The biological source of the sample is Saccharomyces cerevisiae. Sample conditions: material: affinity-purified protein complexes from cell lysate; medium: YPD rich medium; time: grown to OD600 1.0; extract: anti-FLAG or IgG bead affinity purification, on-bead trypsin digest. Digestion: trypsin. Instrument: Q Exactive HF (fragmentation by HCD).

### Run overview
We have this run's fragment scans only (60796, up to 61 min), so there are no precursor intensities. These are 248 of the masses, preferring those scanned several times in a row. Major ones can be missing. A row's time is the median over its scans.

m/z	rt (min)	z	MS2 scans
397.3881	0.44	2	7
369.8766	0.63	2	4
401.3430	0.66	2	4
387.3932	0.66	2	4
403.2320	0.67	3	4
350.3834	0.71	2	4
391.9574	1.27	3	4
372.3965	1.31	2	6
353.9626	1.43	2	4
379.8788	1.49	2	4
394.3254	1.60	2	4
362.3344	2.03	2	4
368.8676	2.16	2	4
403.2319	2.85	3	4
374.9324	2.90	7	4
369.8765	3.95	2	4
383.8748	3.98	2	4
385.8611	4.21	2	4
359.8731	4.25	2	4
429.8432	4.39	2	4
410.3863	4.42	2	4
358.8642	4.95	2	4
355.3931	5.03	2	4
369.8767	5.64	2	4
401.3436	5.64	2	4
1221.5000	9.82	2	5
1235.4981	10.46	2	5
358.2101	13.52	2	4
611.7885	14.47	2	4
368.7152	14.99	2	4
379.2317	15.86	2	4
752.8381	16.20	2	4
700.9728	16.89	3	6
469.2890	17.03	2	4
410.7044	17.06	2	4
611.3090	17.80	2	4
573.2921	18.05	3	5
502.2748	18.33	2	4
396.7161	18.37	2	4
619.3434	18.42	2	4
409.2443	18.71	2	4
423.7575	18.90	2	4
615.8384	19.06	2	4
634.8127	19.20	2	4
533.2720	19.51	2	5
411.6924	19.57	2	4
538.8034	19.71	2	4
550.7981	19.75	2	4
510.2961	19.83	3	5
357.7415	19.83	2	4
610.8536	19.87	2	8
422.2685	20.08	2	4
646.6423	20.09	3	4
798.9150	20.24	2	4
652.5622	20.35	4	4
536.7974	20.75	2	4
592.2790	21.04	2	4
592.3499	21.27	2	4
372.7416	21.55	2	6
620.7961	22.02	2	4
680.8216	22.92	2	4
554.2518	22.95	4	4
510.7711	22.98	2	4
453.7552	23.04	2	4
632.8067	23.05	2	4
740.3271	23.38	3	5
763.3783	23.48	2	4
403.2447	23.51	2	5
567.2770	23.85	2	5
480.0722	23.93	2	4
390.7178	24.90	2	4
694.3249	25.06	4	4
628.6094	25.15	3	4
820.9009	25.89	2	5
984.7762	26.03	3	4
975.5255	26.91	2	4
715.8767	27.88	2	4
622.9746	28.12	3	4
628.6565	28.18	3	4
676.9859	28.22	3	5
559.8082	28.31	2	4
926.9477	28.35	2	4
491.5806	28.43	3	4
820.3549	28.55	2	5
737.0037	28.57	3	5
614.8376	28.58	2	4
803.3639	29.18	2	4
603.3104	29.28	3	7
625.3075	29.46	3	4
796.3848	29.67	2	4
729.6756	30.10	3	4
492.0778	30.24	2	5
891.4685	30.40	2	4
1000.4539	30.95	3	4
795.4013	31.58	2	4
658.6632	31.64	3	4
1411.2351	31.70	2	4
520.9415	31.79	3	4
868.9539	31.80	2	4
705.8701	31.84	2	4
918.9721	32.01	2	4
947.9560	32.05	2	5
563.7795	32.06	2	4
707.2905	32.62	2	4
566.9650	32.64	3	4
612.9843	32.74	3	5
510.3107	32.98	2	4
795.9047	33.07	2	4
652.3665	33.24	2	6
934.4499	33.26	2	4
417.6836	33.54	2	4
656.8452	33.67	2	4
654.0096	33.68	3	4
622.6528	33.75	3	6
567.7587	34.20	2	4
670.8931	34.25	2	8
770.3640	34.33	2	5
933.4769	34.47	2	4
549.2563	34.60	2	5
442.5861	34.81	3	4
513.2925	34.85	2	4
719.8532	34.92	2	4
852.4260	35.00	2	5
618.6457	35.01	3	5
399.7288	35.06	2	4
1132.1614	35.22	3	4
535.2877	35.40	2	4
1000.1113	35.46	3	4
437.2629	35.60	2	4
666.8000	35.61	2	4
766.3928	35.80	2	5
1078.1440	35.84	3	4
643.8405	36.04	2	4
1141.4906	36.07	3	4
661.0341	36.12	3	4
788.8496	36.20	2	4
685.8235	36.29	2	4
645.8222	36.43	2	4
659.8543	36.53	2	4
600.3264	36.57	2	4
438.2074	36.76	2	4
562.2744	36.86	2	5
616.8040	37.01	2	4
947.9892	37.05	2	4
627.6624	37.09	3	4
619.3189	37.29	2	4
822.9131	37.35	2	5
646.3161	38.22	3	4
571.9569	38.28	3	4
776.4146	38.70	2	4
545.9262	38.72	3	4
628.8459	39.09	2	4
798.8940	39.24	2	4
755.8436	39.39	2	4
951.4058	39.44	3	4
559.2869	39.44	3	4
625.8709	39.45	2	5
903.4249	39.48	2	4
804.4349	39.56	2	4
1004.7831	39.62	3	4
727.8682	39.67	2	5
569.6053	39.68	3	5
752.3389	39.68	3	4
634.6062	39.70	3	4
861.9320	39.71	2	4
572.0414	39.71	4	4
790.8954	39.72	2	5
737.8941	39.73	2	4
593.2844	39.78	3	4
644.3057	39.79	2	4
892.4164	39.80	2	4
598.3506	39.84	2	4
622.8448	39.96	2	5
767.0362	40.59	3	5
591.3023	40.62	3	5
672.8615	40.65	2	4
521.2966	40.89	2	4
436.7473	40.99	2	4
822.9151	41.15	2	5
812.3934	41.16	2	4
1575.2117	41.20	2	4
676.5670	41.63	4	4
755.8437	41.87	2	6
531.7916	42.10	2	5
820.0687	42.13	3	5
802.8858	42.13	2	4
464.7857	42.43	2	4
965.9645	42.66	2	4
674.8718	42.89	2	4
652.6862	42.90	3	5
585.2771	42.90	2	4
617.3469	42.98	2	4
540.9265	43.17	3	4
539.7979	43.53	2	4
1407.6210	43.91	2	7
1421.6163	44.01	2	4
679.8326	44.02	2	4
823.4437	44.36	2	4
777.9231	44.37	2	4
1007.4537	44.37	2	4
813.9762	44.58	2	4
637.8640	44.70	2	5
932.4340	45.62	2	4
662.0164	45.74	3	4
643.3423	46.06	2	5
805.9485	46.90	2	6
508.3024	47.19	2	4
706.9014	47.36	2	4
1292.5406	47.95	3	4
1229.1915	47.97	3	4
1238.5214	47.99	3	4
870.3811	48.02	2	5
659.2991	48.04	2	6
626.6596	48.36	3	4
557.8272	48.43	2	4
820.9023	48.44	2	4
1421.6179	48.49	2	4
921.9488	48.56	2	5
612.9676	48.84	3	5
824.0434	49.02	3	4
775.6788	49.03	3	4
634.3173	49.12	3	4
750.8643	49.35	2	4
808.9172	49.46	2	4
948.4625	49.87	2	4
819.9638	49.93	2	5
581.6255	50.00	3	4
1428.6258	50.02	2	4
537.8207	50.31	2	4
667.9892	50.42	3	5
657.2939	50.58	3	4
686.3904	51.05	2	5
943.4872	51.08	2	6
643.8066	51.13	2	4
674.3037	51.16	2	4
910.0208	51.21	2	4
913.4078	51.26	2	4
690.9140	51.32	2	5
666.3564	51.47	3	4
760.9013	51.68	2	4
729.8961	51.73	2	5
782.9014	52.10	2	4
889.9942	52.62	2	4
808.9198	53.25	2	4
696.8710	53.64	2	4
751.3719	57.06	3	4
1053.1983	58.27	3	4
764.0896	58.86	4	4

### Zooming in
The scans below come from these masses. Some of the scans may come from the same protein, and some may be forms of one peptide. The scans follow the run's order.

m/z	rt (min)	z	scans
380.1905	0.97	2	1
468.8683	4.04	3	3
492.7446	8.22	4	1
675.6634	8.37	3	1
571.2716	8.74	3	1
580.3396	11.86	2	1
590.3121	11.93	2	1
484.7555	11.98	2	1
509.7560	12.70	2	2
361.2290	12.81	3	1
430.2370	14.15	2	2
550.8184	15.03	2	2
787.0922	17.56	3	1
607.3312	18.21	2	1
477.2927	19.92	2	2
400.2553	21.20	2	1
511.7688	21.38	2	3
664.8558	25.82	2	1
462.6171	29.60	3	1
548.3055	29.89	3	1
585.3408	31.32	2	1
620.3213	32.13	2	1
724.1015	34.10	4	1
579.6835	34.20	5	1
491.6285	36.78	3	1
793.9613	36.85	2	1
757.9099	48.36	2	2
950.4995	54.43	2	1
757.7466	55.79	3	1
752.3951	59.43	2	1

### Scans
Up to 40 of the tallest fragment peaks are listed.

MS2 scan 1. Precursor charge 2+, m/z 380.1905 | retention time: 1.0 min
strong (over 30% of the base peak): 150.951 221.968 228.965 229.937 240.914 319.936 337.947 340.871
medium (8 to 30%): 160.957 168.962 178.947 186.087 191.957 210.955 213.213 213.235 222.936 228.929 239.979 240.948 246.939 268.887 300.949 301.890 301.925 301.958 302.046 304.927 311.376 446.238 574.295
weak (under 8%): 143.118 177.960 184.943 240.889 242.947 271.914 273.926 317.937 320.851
Ions assigned: y4 446.238, y5 574.295, b2 186.087
Likeliest peptide: GQQEAAR (prob. 85%)

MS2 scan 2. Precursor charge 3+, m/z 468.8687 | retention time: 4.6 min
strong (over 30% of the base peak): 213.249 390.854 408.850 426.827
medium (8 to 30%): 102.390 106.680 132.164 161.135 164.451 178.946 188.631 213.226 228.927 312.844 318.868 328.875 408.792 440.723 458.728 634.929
Ions assigned: none
Likeliest peptide: no peptide assigned

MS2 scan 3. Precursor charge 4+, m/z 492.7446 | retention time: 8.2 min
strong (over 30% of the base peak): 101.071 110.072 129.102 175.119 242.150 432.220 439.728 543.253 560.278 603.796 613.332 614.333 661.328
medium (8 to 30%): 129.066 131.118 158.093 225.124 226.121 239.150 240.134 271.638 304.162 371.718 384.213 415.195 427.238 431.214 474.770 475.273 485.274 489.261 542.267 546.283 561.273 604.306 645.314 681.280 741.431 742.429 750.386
Ions assigned: y1 175.119, y2 304.162, y3 432.220, y4 560.278, y5 661.328, b4 485.274, b5 613.332, b6 750.386, b7²⁺ 439.728, b8²⁺ 489.261, b9²⁺ 546.283, b10²⁺ 603.796, y1-NH3 158.093, y3-NH3 415.195, y4-H2O 542.267, y4-NH3 543.253, y4-H2O²⁺ 271.638, b2-H2O 239.150, b2-NH3 240.134, b7-NH3²⁺ 431.214, b11-H2O²⁺ 645.314, int QI 242.150, Q immonium 101.071, H immonium 110.072
Likeliest peptide: KQIDQHQVNDTTQQER (prob. 99%)

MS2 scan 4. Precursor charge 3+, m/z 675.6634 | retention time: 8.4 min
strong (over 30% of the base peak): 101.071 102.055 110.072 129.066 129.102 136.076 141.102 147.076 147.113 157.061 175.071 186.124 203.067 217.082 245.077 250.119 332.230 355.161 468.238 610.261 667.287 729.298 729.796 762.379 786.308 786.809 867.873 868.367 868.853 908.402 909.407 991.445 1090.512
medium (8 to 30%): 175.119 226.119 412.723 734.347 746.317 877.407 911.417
Ions assigned: y1 175.119, y6 762.379, y7 877.407, y8 991.445, y9 1090.512, b7²⁺ 468.238, Q immonium 101.071, E immonium 102.055, H immonium 110.072
Likeliest peptide: KQIDQH[+57.0215]QVNDTTQQER (prob. 15%); alternatively KQID[+57.0215]QHQVNDTTQQER (prob. 5%); alternatively [+57.0215]-KQIDQHQVNDTTQQER (prob. 5%); alternatively K[+57.0215]QIDQHQVNDTTQQER (prob. 5%)
These differ only in where the modification sits.

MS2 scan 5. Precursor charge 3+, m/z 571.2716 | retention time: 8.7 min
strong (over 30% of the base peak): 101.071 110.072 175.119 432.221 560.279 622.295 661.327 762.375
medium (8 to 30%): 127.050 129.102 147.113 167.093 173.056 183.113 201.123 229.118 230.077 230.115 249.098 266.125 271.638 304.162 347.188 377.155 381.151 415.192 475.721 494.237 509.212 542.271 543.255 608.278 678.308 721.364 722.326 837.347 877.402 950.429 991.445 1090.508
Against scan 3, this peptide measures about 256.16 Da lighter. Shared peaks include scan 3's y1, y2, y3, y4 and y5. Shifted by that mass, divided by the ion's charge: that scan's b4 to 229.118 (b2 here), b6 to 494.237 (b4 here), b10²⁺ to 475.721 (b8²⁺ here).
Ions assigned: y1 175.119, y2 304.162, y3 432.221, y4 560.279, y5 661.327, y6 762.375, y7 877.402, y8 991.445, y9 1090.508, b2 229.118, b4 494.237, b5 622.295, b6 721.364, b8 950.429, b8²⁺ 475.721, y3-NH3 415.192, y4-H2O 542.271, y4-NH3 543.255, y4-H2O²⁺ 271.638, a2 201.123, int ND 230.077, int TQ 230.115, int QH 266.125, int DQH 381.151, int DQHQ 509.212, Q immonium 101.071, H immonium 110.072
Likeliest peptide: IDQHQVNDTTQQER (prob. 99%)

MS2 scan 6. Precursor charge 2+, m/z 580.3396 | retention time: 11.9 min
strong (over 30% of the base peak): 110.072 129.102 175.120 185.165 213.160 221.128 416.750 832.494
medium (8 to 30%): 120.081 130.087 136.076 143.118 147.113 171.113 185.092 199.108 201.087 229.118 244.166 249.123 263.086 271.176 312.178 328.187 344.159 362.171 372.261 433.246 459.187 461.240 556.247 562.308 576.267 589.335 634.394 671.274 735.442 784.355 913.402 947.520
Ions assigned: y1 147.113, y2 244.166, y3 372.261, y5 634.394, y6 735.442, y7 832.494, y7²⁺ 416.750, y8 947.520, b2 213.160, b3 328.187, y1-H2O 129.102, y1-NH3 130.087, a2 185.165, int PTY-H2O 344.159, int PTY 362.171, int PTYV 461.240, int PTYVK 589.335, Y immonium 136.076
Likeliest peptide: VLDPTYVKPK (prob. 99%)

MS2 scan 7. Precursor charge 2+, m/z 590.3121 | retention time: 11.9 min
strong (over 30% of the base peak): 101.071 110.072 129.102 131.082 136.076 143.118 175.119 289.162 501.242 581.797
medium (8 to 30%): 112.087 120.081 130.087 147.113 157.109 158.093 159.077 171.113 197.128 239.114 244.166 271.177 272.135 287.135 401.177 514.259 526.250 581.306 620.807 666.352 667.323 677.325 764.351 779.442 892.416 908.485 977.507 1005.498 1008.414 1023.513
Ions assigned: y1 175.119, y5 666.352, y6 779.442, y7 908.485, y8 1023.513, b2 272.135, b3 401.177, b4 514.259, b5 677.325, b6 764.351, b7 892.416, b8 1005.498, y1-H2O 157.109, y1-NH3 158.093, y2-NH3 271.177, a8 977.507, prec-H2O²⁺ 581.306, prec-NH3²⁺ 581.797, Q immonium 101.071, R-NH3 immonium 112.087, Y immonium 136.076
Likeliest peptide: RDELYSQIR (prob. 99%)

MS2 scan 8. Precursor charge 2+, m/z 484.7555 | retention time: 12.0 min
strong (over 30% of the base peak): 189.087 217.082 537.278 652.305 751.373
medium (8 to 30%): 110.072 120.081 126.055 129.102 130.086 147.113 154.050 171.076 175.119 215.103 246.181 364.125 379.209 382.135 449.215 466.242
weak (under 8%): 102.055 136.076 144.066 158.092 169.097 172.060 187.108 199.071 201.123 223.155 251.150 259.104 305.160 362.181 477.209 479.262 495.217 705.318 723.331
Ions assigned: y1 147.113, y2 246.181, b3 382.135, b4 495.217, b6 723.331, y1-H2O 129.102, y1-NH3 130.086, b3-H2O 364.125, b4-H2O 477.209, b6-H2O 705.318, a1 102.055, a2 217.082, int DHIL 479.262, H immonium 110.072
Likeliest peptide: EDHILDVK (prob. 99%)

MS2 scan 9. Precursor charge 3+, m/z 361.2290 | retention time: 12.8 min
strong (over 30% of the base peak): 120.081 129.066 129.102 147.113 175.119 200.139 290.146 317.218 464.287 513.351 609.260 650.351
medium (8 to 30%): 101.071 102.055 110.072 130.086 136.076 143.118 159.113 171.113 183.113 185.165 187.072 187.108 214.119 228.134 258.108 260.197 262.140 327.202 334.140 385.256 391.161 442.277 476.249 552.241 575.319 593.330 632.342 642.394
Ions assigned: y1 147.113, y4 513.351, y5 642.394, b3 327.202, y1-H2O 129.102, y1-NH3 130.086, y3-NH3²⁺ 200.139, a2 185.165, E immonium 102.055
Likeliest peptide: LVNIEPIRK (prob. 98%)

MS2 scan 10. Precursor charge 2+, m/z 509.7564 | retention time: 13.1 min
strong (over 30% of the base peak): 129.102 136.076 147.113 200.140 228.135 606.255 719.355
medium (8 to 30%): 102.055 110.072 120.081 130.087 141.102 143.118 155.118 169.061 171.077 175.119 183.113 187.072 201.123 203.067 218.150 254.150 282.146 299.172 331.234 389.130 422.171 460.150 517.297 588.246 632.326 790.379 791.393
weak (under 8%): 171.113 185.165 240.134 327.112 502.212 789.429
Ions assigned: y1 147.113, y2 218.150, y3 331.234, y5 517.297, y6 632.326, y7 719.355, b2 187.072, b5 502.212, y1-H2O 129.102, y1-NH3 130.087, y2-H2O 200.140, y2-NH3 201.123, b2-H2O 169.061, b3-H2O 282.146, a1 102.055, int SDAD 389.130
Likeliest peptide: EGISDADIAK (prob. 99%)

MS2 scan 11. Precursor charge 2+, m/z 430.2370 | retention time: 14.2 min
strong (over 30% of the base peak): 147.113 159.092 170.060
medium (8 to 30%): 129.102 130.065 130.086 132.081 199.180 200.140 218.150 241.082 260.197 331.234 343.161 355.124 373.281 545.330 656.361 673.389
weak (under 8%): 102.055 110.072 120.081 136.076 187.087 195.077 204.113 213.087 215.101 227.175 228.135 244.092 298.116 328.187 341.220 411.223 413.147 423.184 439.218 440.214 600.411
Ions assigned: y1 147.113, y2 218.150, y3 331.234, y5 545.330, y6 673.389, y1-H2O 129.102, y1-NH3 130.086, y2-H2O 200.140, y6-NH3 656.361, b2-NH3 298.116, b3-NH3 413.147, int DV 215.101, int QD 244.092, int DVI 328.187, int QDV 343.161, W immonium 159.092
Likeliest peptide: WQDVIAK (prob. 99%)

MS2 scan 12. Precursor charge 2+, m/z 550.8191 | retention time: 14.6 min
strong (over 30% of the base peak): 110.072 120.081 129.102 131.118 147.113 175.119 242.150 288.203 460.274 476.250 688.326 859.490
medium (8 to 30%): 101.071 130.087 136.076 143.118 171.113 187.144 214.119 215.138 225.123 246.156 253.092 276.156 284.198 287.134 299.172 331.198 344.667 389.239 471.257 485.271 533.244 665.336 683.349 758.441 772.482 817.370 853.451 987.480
Ions assigned: y1 147.113, y2 276.156, y3 389.239, y4 460.274, y7 758.441, y8 859.490, b2 242.150, y1-H2O 129.102, y1-NH3 130.087, y9-H2O²⁺ 485.271, b2-NH3 225.123, int TAN 287.134, int ANI 299.172, Q immonium 101.071
Likeliest peptide: IQTANIALEK (prob. 99%)

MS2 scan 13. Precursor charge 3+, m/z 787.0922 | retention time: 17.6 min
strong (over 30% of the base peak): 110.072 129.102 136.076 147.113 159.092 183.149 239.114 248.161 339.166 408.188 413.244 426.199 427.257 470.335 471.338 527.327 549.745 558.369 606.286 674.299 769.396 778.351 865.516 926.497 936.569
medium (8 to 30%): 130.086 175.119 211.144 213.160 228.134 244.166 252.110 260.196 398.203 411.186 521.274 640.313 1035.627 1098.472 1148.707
Ions assigned: y1 147.113, y2 244.166, y8 865.516, y10 1035.627, y11 1148.707, b2 239.114, b11²⁺ 549.745, b12²⁺ 606.286, y1-H2O 129.102, y1-NH3 130.086, H immonium 110.072
Likeliest peptide: THATSASEAQNILVAPGPIKEPK (prob. 90%)

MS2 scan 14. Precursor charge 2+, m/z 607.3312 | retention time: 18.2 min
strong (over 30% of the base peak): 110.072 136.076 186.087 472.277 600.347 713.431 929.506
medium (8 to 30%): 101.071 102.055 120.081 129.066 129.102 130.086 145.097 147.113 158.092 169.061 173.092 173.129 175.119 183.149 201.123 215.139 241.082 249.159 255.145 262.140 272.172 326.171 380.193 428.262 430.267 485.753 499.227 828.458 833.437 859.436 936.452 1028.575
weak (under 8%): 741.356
Ions assigned: y1 175.119, y2 272.172, y5 600.347, y6 713.431, y7 828.458, y8 929.506, y9 1028.575, b2 186.087, y2-NH3 255.145, b2-NH3 169.061, a2 158.092, int VT-CO 173.129, int VT 201.123, Q immonium 101.071
Likeliest peptide: GQVTDISQLPR (prob. 99%)

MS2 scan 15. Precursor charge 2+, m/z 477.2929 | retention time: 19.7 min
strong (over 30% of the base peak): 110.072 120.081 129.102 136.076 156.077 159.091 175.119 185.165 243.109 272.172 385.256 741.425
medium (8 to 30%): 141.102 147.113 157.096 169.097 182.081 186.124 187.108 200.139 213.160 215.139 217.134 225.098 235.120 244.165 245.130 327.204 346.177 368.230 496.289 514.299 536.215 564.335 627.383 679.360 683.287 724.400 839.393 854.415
Against scan 9, this peptide measures about 128.09 Da lighter. Recurring here: that scan's b3. Moved by the same mass: that scan's y4 to 385.256 (y3 here), y5 to 514.299 (y4 here).
Ions assigned: y1 175.119, y3 385.256, y4 514.299, y5 627.383, y6 741.425, b2 213.160, b3 327.204, y3-NH3 368.230, y4-H2O 496.289, y6-NH3 724.400, a2 185.165
Likeliest peptide: LVNIEPIR (prob. 99%)

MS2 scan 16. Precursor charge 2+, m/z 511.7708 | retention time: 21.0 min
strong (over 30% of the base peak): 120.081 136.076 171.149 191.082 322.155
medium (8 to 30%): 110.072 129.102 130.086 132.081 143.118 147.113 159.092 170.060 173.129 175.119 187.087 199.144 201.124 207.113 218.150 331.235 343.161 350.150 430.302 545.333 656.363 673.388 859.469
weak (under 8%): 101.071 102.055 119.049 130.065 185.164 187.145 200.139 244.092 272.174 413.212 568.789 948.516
Compared with scan 11, this peptide measures about 163.07 Da heavier. Shared peaks include scan 11's y1, y2, y3, y5 and y6.
Ions assigned: y1 147.113, y2 218.150, y3 331.235, y4 430.302, y5 545.333, y6 673.388, y7 859.469, b2 350.150, y1-H2O 129.102, y1-NH3 130.086, y2-H2O 200.139, y2-NH3 201.124, y6-NH3 656.363, a2 322.155, int QD 244.092, int QDV 343.161, Q immonium 101.071, Y immonium 136.076, W immonium 159.092
Likeliest peptide: YWQDVIAK (prob. 99%)

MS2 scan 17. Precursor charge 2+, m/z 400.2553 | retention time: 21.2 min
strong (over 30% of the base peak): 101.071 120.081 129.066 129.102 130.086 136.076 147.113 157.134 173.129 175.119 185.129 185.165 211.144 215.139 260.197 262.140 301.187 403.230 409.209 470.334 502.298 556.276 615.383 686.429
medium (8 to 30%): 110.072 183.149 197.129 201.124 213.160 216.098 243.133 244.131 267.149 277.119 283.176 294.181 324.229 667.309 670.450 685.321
Ions assigned: y1 175.119, y3 403.230, y4 502.298, y5 615.383, b2 185.129, a2 157.134
Likeliest peptide: LALVIDR (prob. 99%)

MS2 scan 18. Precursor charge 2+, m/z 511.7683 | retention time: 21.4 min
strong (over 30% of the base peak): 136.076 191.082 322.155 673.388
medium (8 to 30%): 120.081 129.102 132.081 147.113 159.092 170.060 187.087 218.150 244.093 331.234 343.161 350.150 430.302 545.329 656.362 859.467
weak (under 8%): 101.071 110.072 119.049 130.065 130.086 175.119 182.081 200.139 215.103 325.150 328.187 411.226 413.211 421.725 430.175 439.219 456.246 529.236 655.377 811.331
Same precursor as scan 16 and at about the same time. Recurring here: scan 16's b2, y1, y2, y3, y4, y5, y6 and y7.
Ions assigned: y1 147.113, y2 218.150, y3 331.234, y4 430.302, y5 545.329, y6 673.388, y7 859.467, b2 350.150, y1-H2O 129.102, y1-NH3 130.086, y2-H2O 200.139, y6-H2O 655.377, y6-NH3 656.362, y7-NH3²⁺ 421.725, a2 322.155, int DV 215.103, int QD 244.093, int DVI 328.187, int QDV 343.161, int WQD 430.175, int QDVI 456.246, Q immonium 101.071, Y immonium 136.076, W immonium 159.092
Likeliest peptide: YWQDVIAK (prob. 99%)

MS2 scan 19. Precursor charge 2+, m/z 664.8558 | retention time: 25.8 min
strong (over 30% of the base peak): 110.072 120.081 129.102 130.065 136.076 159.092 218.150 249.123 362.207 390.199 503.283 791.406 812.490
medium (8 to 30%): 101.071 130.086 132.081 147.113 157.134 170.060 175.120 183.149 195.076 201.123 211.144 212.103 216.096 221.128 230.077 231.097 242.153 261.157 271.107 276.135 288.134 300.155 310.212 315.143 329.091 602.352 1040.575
Ions assigned: y1 147.113, y2 218.150, y4 390.199, y5 503.283, y6 602.352, y8 812.490, y10 1040.575, b2 288.134, y1-H2O 129.102, y1-NH3 130.086, y2-NH3 201.123, int PIV 310.212, W immonium 159.092
Likeliest peptide: WTNNPIVIGDAK at M+1 (prob. 99%)

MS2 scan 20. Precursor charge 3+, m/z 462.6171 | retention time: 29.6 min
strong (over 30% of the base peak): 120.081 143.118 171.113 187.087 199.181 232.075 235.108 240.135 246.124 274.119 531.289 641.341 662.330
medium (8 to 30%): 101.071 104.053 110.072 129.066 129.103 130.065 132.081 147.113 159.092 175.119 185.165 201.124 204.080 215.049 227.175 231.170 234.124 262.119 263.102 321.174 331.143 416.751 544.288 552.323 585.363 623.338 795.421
Ions assigned: y1 147.113, y7²⁺ 416.751, b2 227.175, y1-H2O 129.103, a2 199.181
Likeliest peptide: LLVLDPTYVKPK (prob. 35%)

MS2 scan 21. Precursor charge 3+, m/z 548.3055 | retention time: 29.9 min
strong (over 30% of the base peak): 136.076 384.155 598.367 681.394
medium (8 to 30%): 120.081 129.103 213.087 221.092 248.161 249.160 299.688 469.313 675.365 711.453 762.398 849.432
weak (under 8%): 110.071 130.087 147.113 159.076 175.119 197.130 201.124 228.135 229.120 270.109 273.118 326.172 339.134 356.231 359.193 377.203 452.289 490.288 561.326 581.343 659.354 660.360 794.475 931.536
Ions assigned: y1 147.113, y2 248.161, y3 377.203, y4 490.288, y5 561.326, y6 675.365, y7 762.398, y8 849.432, b3 356.231, b4 469.313, b6 681.394, b7 794.475, y1-H2O 129.103, y1-NH3 130.087, y3-H2O 359.193, b4-NH3 452.289, int SNA 273.118, int LPD 326.172
Likeliest peptide: KNILPDLSSNALETK (prob. 99%)

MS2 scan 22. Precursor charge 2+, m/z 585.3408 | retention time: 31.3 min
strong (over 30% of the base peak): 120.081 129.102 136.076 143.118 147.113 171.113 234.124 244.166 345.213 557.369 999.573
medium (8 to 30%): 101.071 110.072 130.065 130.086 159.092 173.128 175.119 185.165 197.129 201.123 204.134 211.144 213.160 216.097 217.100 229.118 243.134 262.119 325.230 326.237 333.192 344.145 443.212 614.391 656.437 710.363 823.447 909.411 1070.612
Ions assigned: y1 147.113, y2 244.166, y3 345.213, y5 557.369, y6 656.437, y9 999.573, y10 1070.612, b2 171.113, y1-H2O 129.102, y1-NH3 130.086, a2 143.118, int DDL 344.145, int DDLV 443.212
Likeliest peptide: VADDLVLVTPK (prob. 99%)

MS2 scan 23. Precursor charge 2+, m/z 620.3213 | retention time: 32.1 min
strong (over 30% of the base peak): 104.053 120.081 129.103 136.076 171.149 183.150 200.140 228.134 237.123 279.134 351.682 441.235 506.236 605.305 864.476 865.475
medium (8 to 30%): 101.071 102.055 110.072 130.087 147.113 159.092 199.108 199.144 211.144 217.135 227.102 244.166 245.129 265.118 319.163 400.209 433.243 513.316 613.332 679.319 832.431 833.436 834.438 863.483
Ions assigned: y4 441.235, b4 506.236, b5 605.305, b6²⁺ 351.682, b7²⁺ 400.209, F immonium 120.081
Likeliest peptide: RSFDVPPPPID (prob. 60%)

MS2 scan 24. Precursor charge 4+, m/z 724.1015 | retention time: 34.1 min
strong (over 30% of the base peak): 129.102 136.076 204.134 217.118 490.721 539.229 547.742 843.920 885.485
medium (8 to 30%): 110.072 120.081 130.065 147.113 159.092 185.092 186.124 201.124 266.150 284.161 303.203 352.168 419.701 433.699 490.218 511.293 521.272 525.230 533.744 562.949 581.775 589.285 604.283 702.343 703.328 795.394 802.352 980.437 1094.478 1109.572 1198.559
Ions assigned: y1 147.113, y2 204.134, y3 303.203, y8 885.485, y10 1109.572, y12²⁺ 702.343, y14²⁺ 795.394, y15²⁺ 843.920, y15³⁺ 562.949, b5 490.218, b6 589.285, b7 703.328, b7²⁺ 352.168, b8²⁺ 433.699, b9 980.437, b9²⁺ 490.721, b10 1094.478, b10²⁺ 547.742, b11²⁺ 604.283, y1-H2O 129.102, y2-H2O 186.124, b10-NH3²⁺ 539.229, int PS 185.092, int PSV-H2O 266.150, int PSV 284.161, H immonium 110.072, Y immonium 136.076, W immonium 159.092
Likeliest peptide: TGHGHVNYNNIPSVMYSHPEVAWVGK (prob. 99%)

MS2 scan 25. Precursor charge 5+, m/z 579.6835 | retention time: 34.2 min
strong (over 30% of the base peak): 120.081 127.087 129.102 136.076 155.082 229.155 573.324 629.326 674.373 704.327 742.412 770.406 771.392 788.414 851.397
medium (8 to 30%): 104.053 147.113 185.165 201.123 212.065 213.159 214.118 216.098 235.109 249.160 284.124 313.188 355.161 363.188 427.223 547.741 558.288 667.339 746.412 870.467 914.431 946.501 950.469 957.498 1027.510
Ions assigned: none
Likeliest peptide: no confident match

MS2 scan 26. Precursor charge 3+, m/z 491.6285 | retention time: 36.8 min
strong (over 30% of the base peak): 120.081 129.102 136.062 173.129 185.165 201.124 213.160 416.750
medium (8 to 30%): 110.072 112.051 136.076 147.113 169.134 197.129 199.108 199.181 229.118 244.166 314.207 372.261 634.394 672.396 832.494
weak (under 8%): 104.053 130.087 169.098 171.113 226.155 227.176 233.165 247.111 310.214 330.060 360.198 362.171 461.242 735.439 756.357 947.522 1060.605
Against scan 6, the neutral mass is about 313.20 Da heavier. The peaks in common include that scan's y1, y2, y3, y5, y6, y7, y7²⁺ and y8.
Ions assigned: y1 147.113, y2 244.166, y3 372.261, y5 634.394, y6 735.439, y7 832.494, y7²⁺ 416.750, y8 947.522, y9 1060.605, b2 201.124, b3 314.207, y1-H2O 129.102, y1-NH3 130.087, y2-H2O 226.155, a2 173.129, int PT-CO 171.113, int LV-CO 185.165, int PT 199.108, int LL-CO 199.181, int LV 213.160, int LL 227.176, int LD 229.118, int PTY 362.171, int PTYV 461.242, Y immonium 136.076
Likeliest peptide: SLLVLDPTYVKPK (prob. 99%)

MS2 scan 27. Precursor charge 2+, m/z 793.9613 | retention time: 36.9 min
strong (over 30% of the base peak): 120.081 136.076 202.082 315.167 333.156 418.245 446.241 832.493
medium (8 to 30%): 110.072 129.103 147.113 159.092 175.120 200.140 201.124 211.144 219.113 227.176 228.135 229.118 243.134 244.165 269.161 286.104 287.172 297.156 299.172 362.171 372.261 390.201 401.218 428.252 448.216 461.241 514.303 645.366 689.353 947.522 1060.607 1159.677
Against scan 26, the neutral mass is about 114.04 Da heavier. Shared peaks include that scan's y1, y2, y3, y7, y8 and y9. Shifted by that mass: scan 26's b2 to 315.167 (b3 here), b3 to 428.252 (b4 here).
Ions assigned: y1 147.113, y2 244.165, y3 372.261, y7 832.493, y8 947.522, y9 1060.607, y10 1159.677, b2 202.082, b3 315.167, b4 428.252, y1-H2O 129.103, b3-H2O 297.156, a3 287.172, int PTY 362.171, int PTYV 461.241, Y immonium 136.076
Likeliest peptide: NSLLVLDPTYVKPK (prob. 99%)

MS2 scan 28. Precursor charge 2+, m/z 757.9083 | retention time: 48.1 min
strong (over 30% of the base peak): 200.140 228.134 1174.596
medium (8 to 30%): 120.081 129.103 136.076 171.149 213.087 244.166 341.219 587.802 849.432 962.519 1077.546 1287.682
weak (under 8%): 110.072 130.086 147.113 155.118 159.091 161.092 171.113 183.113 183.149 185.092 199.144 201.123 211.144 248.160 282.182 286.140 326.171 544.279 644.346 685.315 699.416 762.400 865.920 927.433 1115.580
Relative to scan 21, this peptide measures about 128.09 Da lighter. The peaks in common include scan 21's y1, y2, y7 and y8. Moved by the same mass: that scan's b3 to 228.134 (b2 here), b4 to 341.219 (b3 here).
Ions assigned: y1 147.113, y2 248.160, y7 762.400, y8 849.432, y9 962.519, y10 1077.546, y11 1174.596, y11²⁺ 587.802, y12 1287.682, y12²⁺ 644.346, b2 228.134, b3 341.219, y1-H2O 129.103, y1-NH3 130.086, a2 200.140, int LS-H2O 183.113, int LP-CO 183.149, int PD-CO 185.092, int LS 201.123, int LP 211.144, int PD 213.087, int LPD 326.171
Likeliest peptide: NILPDLSSNALETK (prob. 99%)

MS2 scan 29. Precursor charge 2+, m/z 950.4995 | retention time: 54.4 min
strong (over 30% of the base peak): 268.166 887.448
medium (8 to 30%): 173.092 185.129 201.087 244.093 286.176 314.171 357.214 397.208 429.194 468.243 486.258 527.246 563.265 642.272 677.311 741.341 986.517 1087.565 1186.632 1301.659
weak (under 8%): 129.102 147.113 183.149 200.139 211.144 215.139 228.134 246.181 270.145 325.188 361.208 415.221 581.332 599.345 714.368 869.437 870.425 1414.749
Ions assigned: y1 147.113, y2 246.181, y3 361.208, y5 563.265, y6 677.311, y8 887.448, y9 986.517, y10 1087.565, y11 1186.632, y12 1301.659, y13 1414.749, b2 173.092, b3 286.176, b4 357.214, b5 486.258, b6 599.345, b7 714.368, y1-H2O 129.102, y8-H2O 869.437, y8-NH3 870.425, b3-H2O 268.166, b5-H2O 468.243, b6-H2O 581.332, int PI-CO 183.149, int LA 185.129, int IN-CO 200.139, int AE 201.087, int PI 211.144, int TL 215.139, int IN 228.134, int LAE 314.171, int PIN 325.188, int TLAE 415.221, int PINSD 527.246, int PINSDD 642.272
Likeliest peptide: ATLAELDVTVPINSDDVK (prob. 99%)

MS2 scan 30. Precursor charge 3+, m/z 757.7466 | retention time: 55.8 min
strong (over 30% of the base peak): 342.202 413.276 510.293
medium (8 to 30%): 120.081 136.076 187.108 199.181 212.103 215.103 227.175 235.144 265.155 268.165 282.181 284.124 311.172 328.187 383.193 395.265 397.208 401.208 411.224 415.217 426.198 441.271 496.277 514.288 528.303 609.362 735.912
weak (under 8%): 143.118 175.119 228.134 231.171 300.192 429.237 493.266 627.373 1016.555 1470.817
Ions assigned: none
Likeliest peptide: none found

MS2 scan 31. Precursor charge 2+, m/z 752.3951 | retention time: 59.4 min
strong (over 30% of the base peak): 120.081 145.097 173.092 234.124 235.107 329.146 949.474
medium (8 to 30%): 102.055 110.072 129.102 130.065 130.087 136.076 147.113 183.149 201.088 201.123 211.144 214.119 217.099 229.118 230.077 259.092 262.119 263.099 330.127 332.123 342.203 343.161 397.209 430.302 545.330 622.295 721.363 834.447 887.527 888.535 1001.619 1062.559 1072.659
Ions assigned: y5 622.295, y6 721.363, y7 834.447, y8 949.474, y9 1062.559, b2 214.119, b3 329.146, int DLL 342.203, int NDL 343.161, E immonium 102.055, F immonium 120.081
Likeliest peptide: VNDLLDIVENFGR (prob. 99%)

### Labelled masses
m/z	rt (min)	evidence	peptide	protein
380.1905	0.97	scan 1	GQQEAAR	GPM1
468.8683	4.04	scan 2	unknown	-
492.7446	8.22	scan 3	KQIDQHQVNDTTQQER	BFR1
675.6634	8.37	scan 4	KQIDQH[+57.0215]QVNDTTQQER (only a guess)	BFR1, if the peptide is right
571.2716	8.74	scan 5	IDQHQVNDTTQQER	BFR1
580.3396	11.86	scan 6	VLDPTYVKPK	BFR1
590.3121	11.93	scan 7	RDELYSQIR	BFR1
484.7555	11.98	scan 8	EDHILDVK	LPD1
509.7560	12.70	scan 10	EGISDADIAK	GPM1
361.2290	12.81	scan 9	LVNIEPIRK	BFR1
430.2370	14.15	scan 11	WQDVIAK	GPM1
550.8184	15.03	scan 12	IQTANIALEK	GPM1
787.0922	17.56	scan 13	THATSASEAQNILVAPGPIKEPK	GVP36
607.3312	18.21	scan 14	GQVTDISQLPR	GVP36
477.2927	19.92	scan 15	LVNIEPIR	BFR1
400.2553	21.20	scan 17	LALVIDR	GPM1
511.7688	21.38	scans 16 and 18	YWQDVIAK	GPM1
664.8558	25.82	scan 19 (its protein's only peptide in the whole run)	WTNNPIVIGDAK at M+1	NPP1 (rests on one peptide)
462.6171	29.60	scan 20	LLVLDPTYVKPK (only a guess)	BFR1, if the peptide is right
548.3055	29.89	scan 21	KNILPDLSSNALETK	BFR1
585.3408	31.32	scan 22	VADDLVLVTPK	BFR1
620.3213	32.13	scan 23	RSFDVPPPPID (uncertain)	GPM1, if the peptide is right
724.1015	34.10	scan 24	TGHGHVNYNNIPSVMYSHPEVAWVGK	LPD1
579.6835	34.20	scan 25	unknown	-
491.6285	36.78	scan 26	SLLVLDPTYVKPK	BFR1
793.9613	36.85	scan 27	NSLLVLDPTYVKPK	BFR1
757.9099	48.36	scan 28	NILPDLSSNALETK	BFR1
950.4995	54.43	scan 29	ATLAELDVTVPINSDDVK	BFR1
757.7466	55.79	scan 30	unknown	-
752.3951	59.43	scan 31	VNDLLDIVENFGR	ETT1

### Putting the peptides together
- Scans 1, 10, 11, 12, 16, 17 and 18: 6 peptides of Phosphoglycerate mutase 1 (GPM1, P00950). These scans cover residues 32-38, 62-71, 152-158, 162-169 and 194-203 of its 247 residues. Scan 23 may belong here too.
- Scans 3, 5, 6, 7, 9, 15, 21, 22, 26, 27, 28 and 29: 12 peptides of Nuclear segregation protein BFR1 (BFR1, P38934). These scans cover residues 39-54, 150-158, 221-229, 294-322, 328-338 and 386-403 of its 470 residues. Scans 4 and 20 may belong here too.
- Scans 8 and 24: 2 peptides of Dihydrolipoyl dehydrogenase, mitochondrial (LPD1, P09624). These scans cover residues 161-168 and 370-395 of its 499 residues.
- Scans 13 and 14: 2 peptides of Protein GVP36 (GVP36, P40531). These scans cover residues 44-54 and 110-132 of its 326 residues.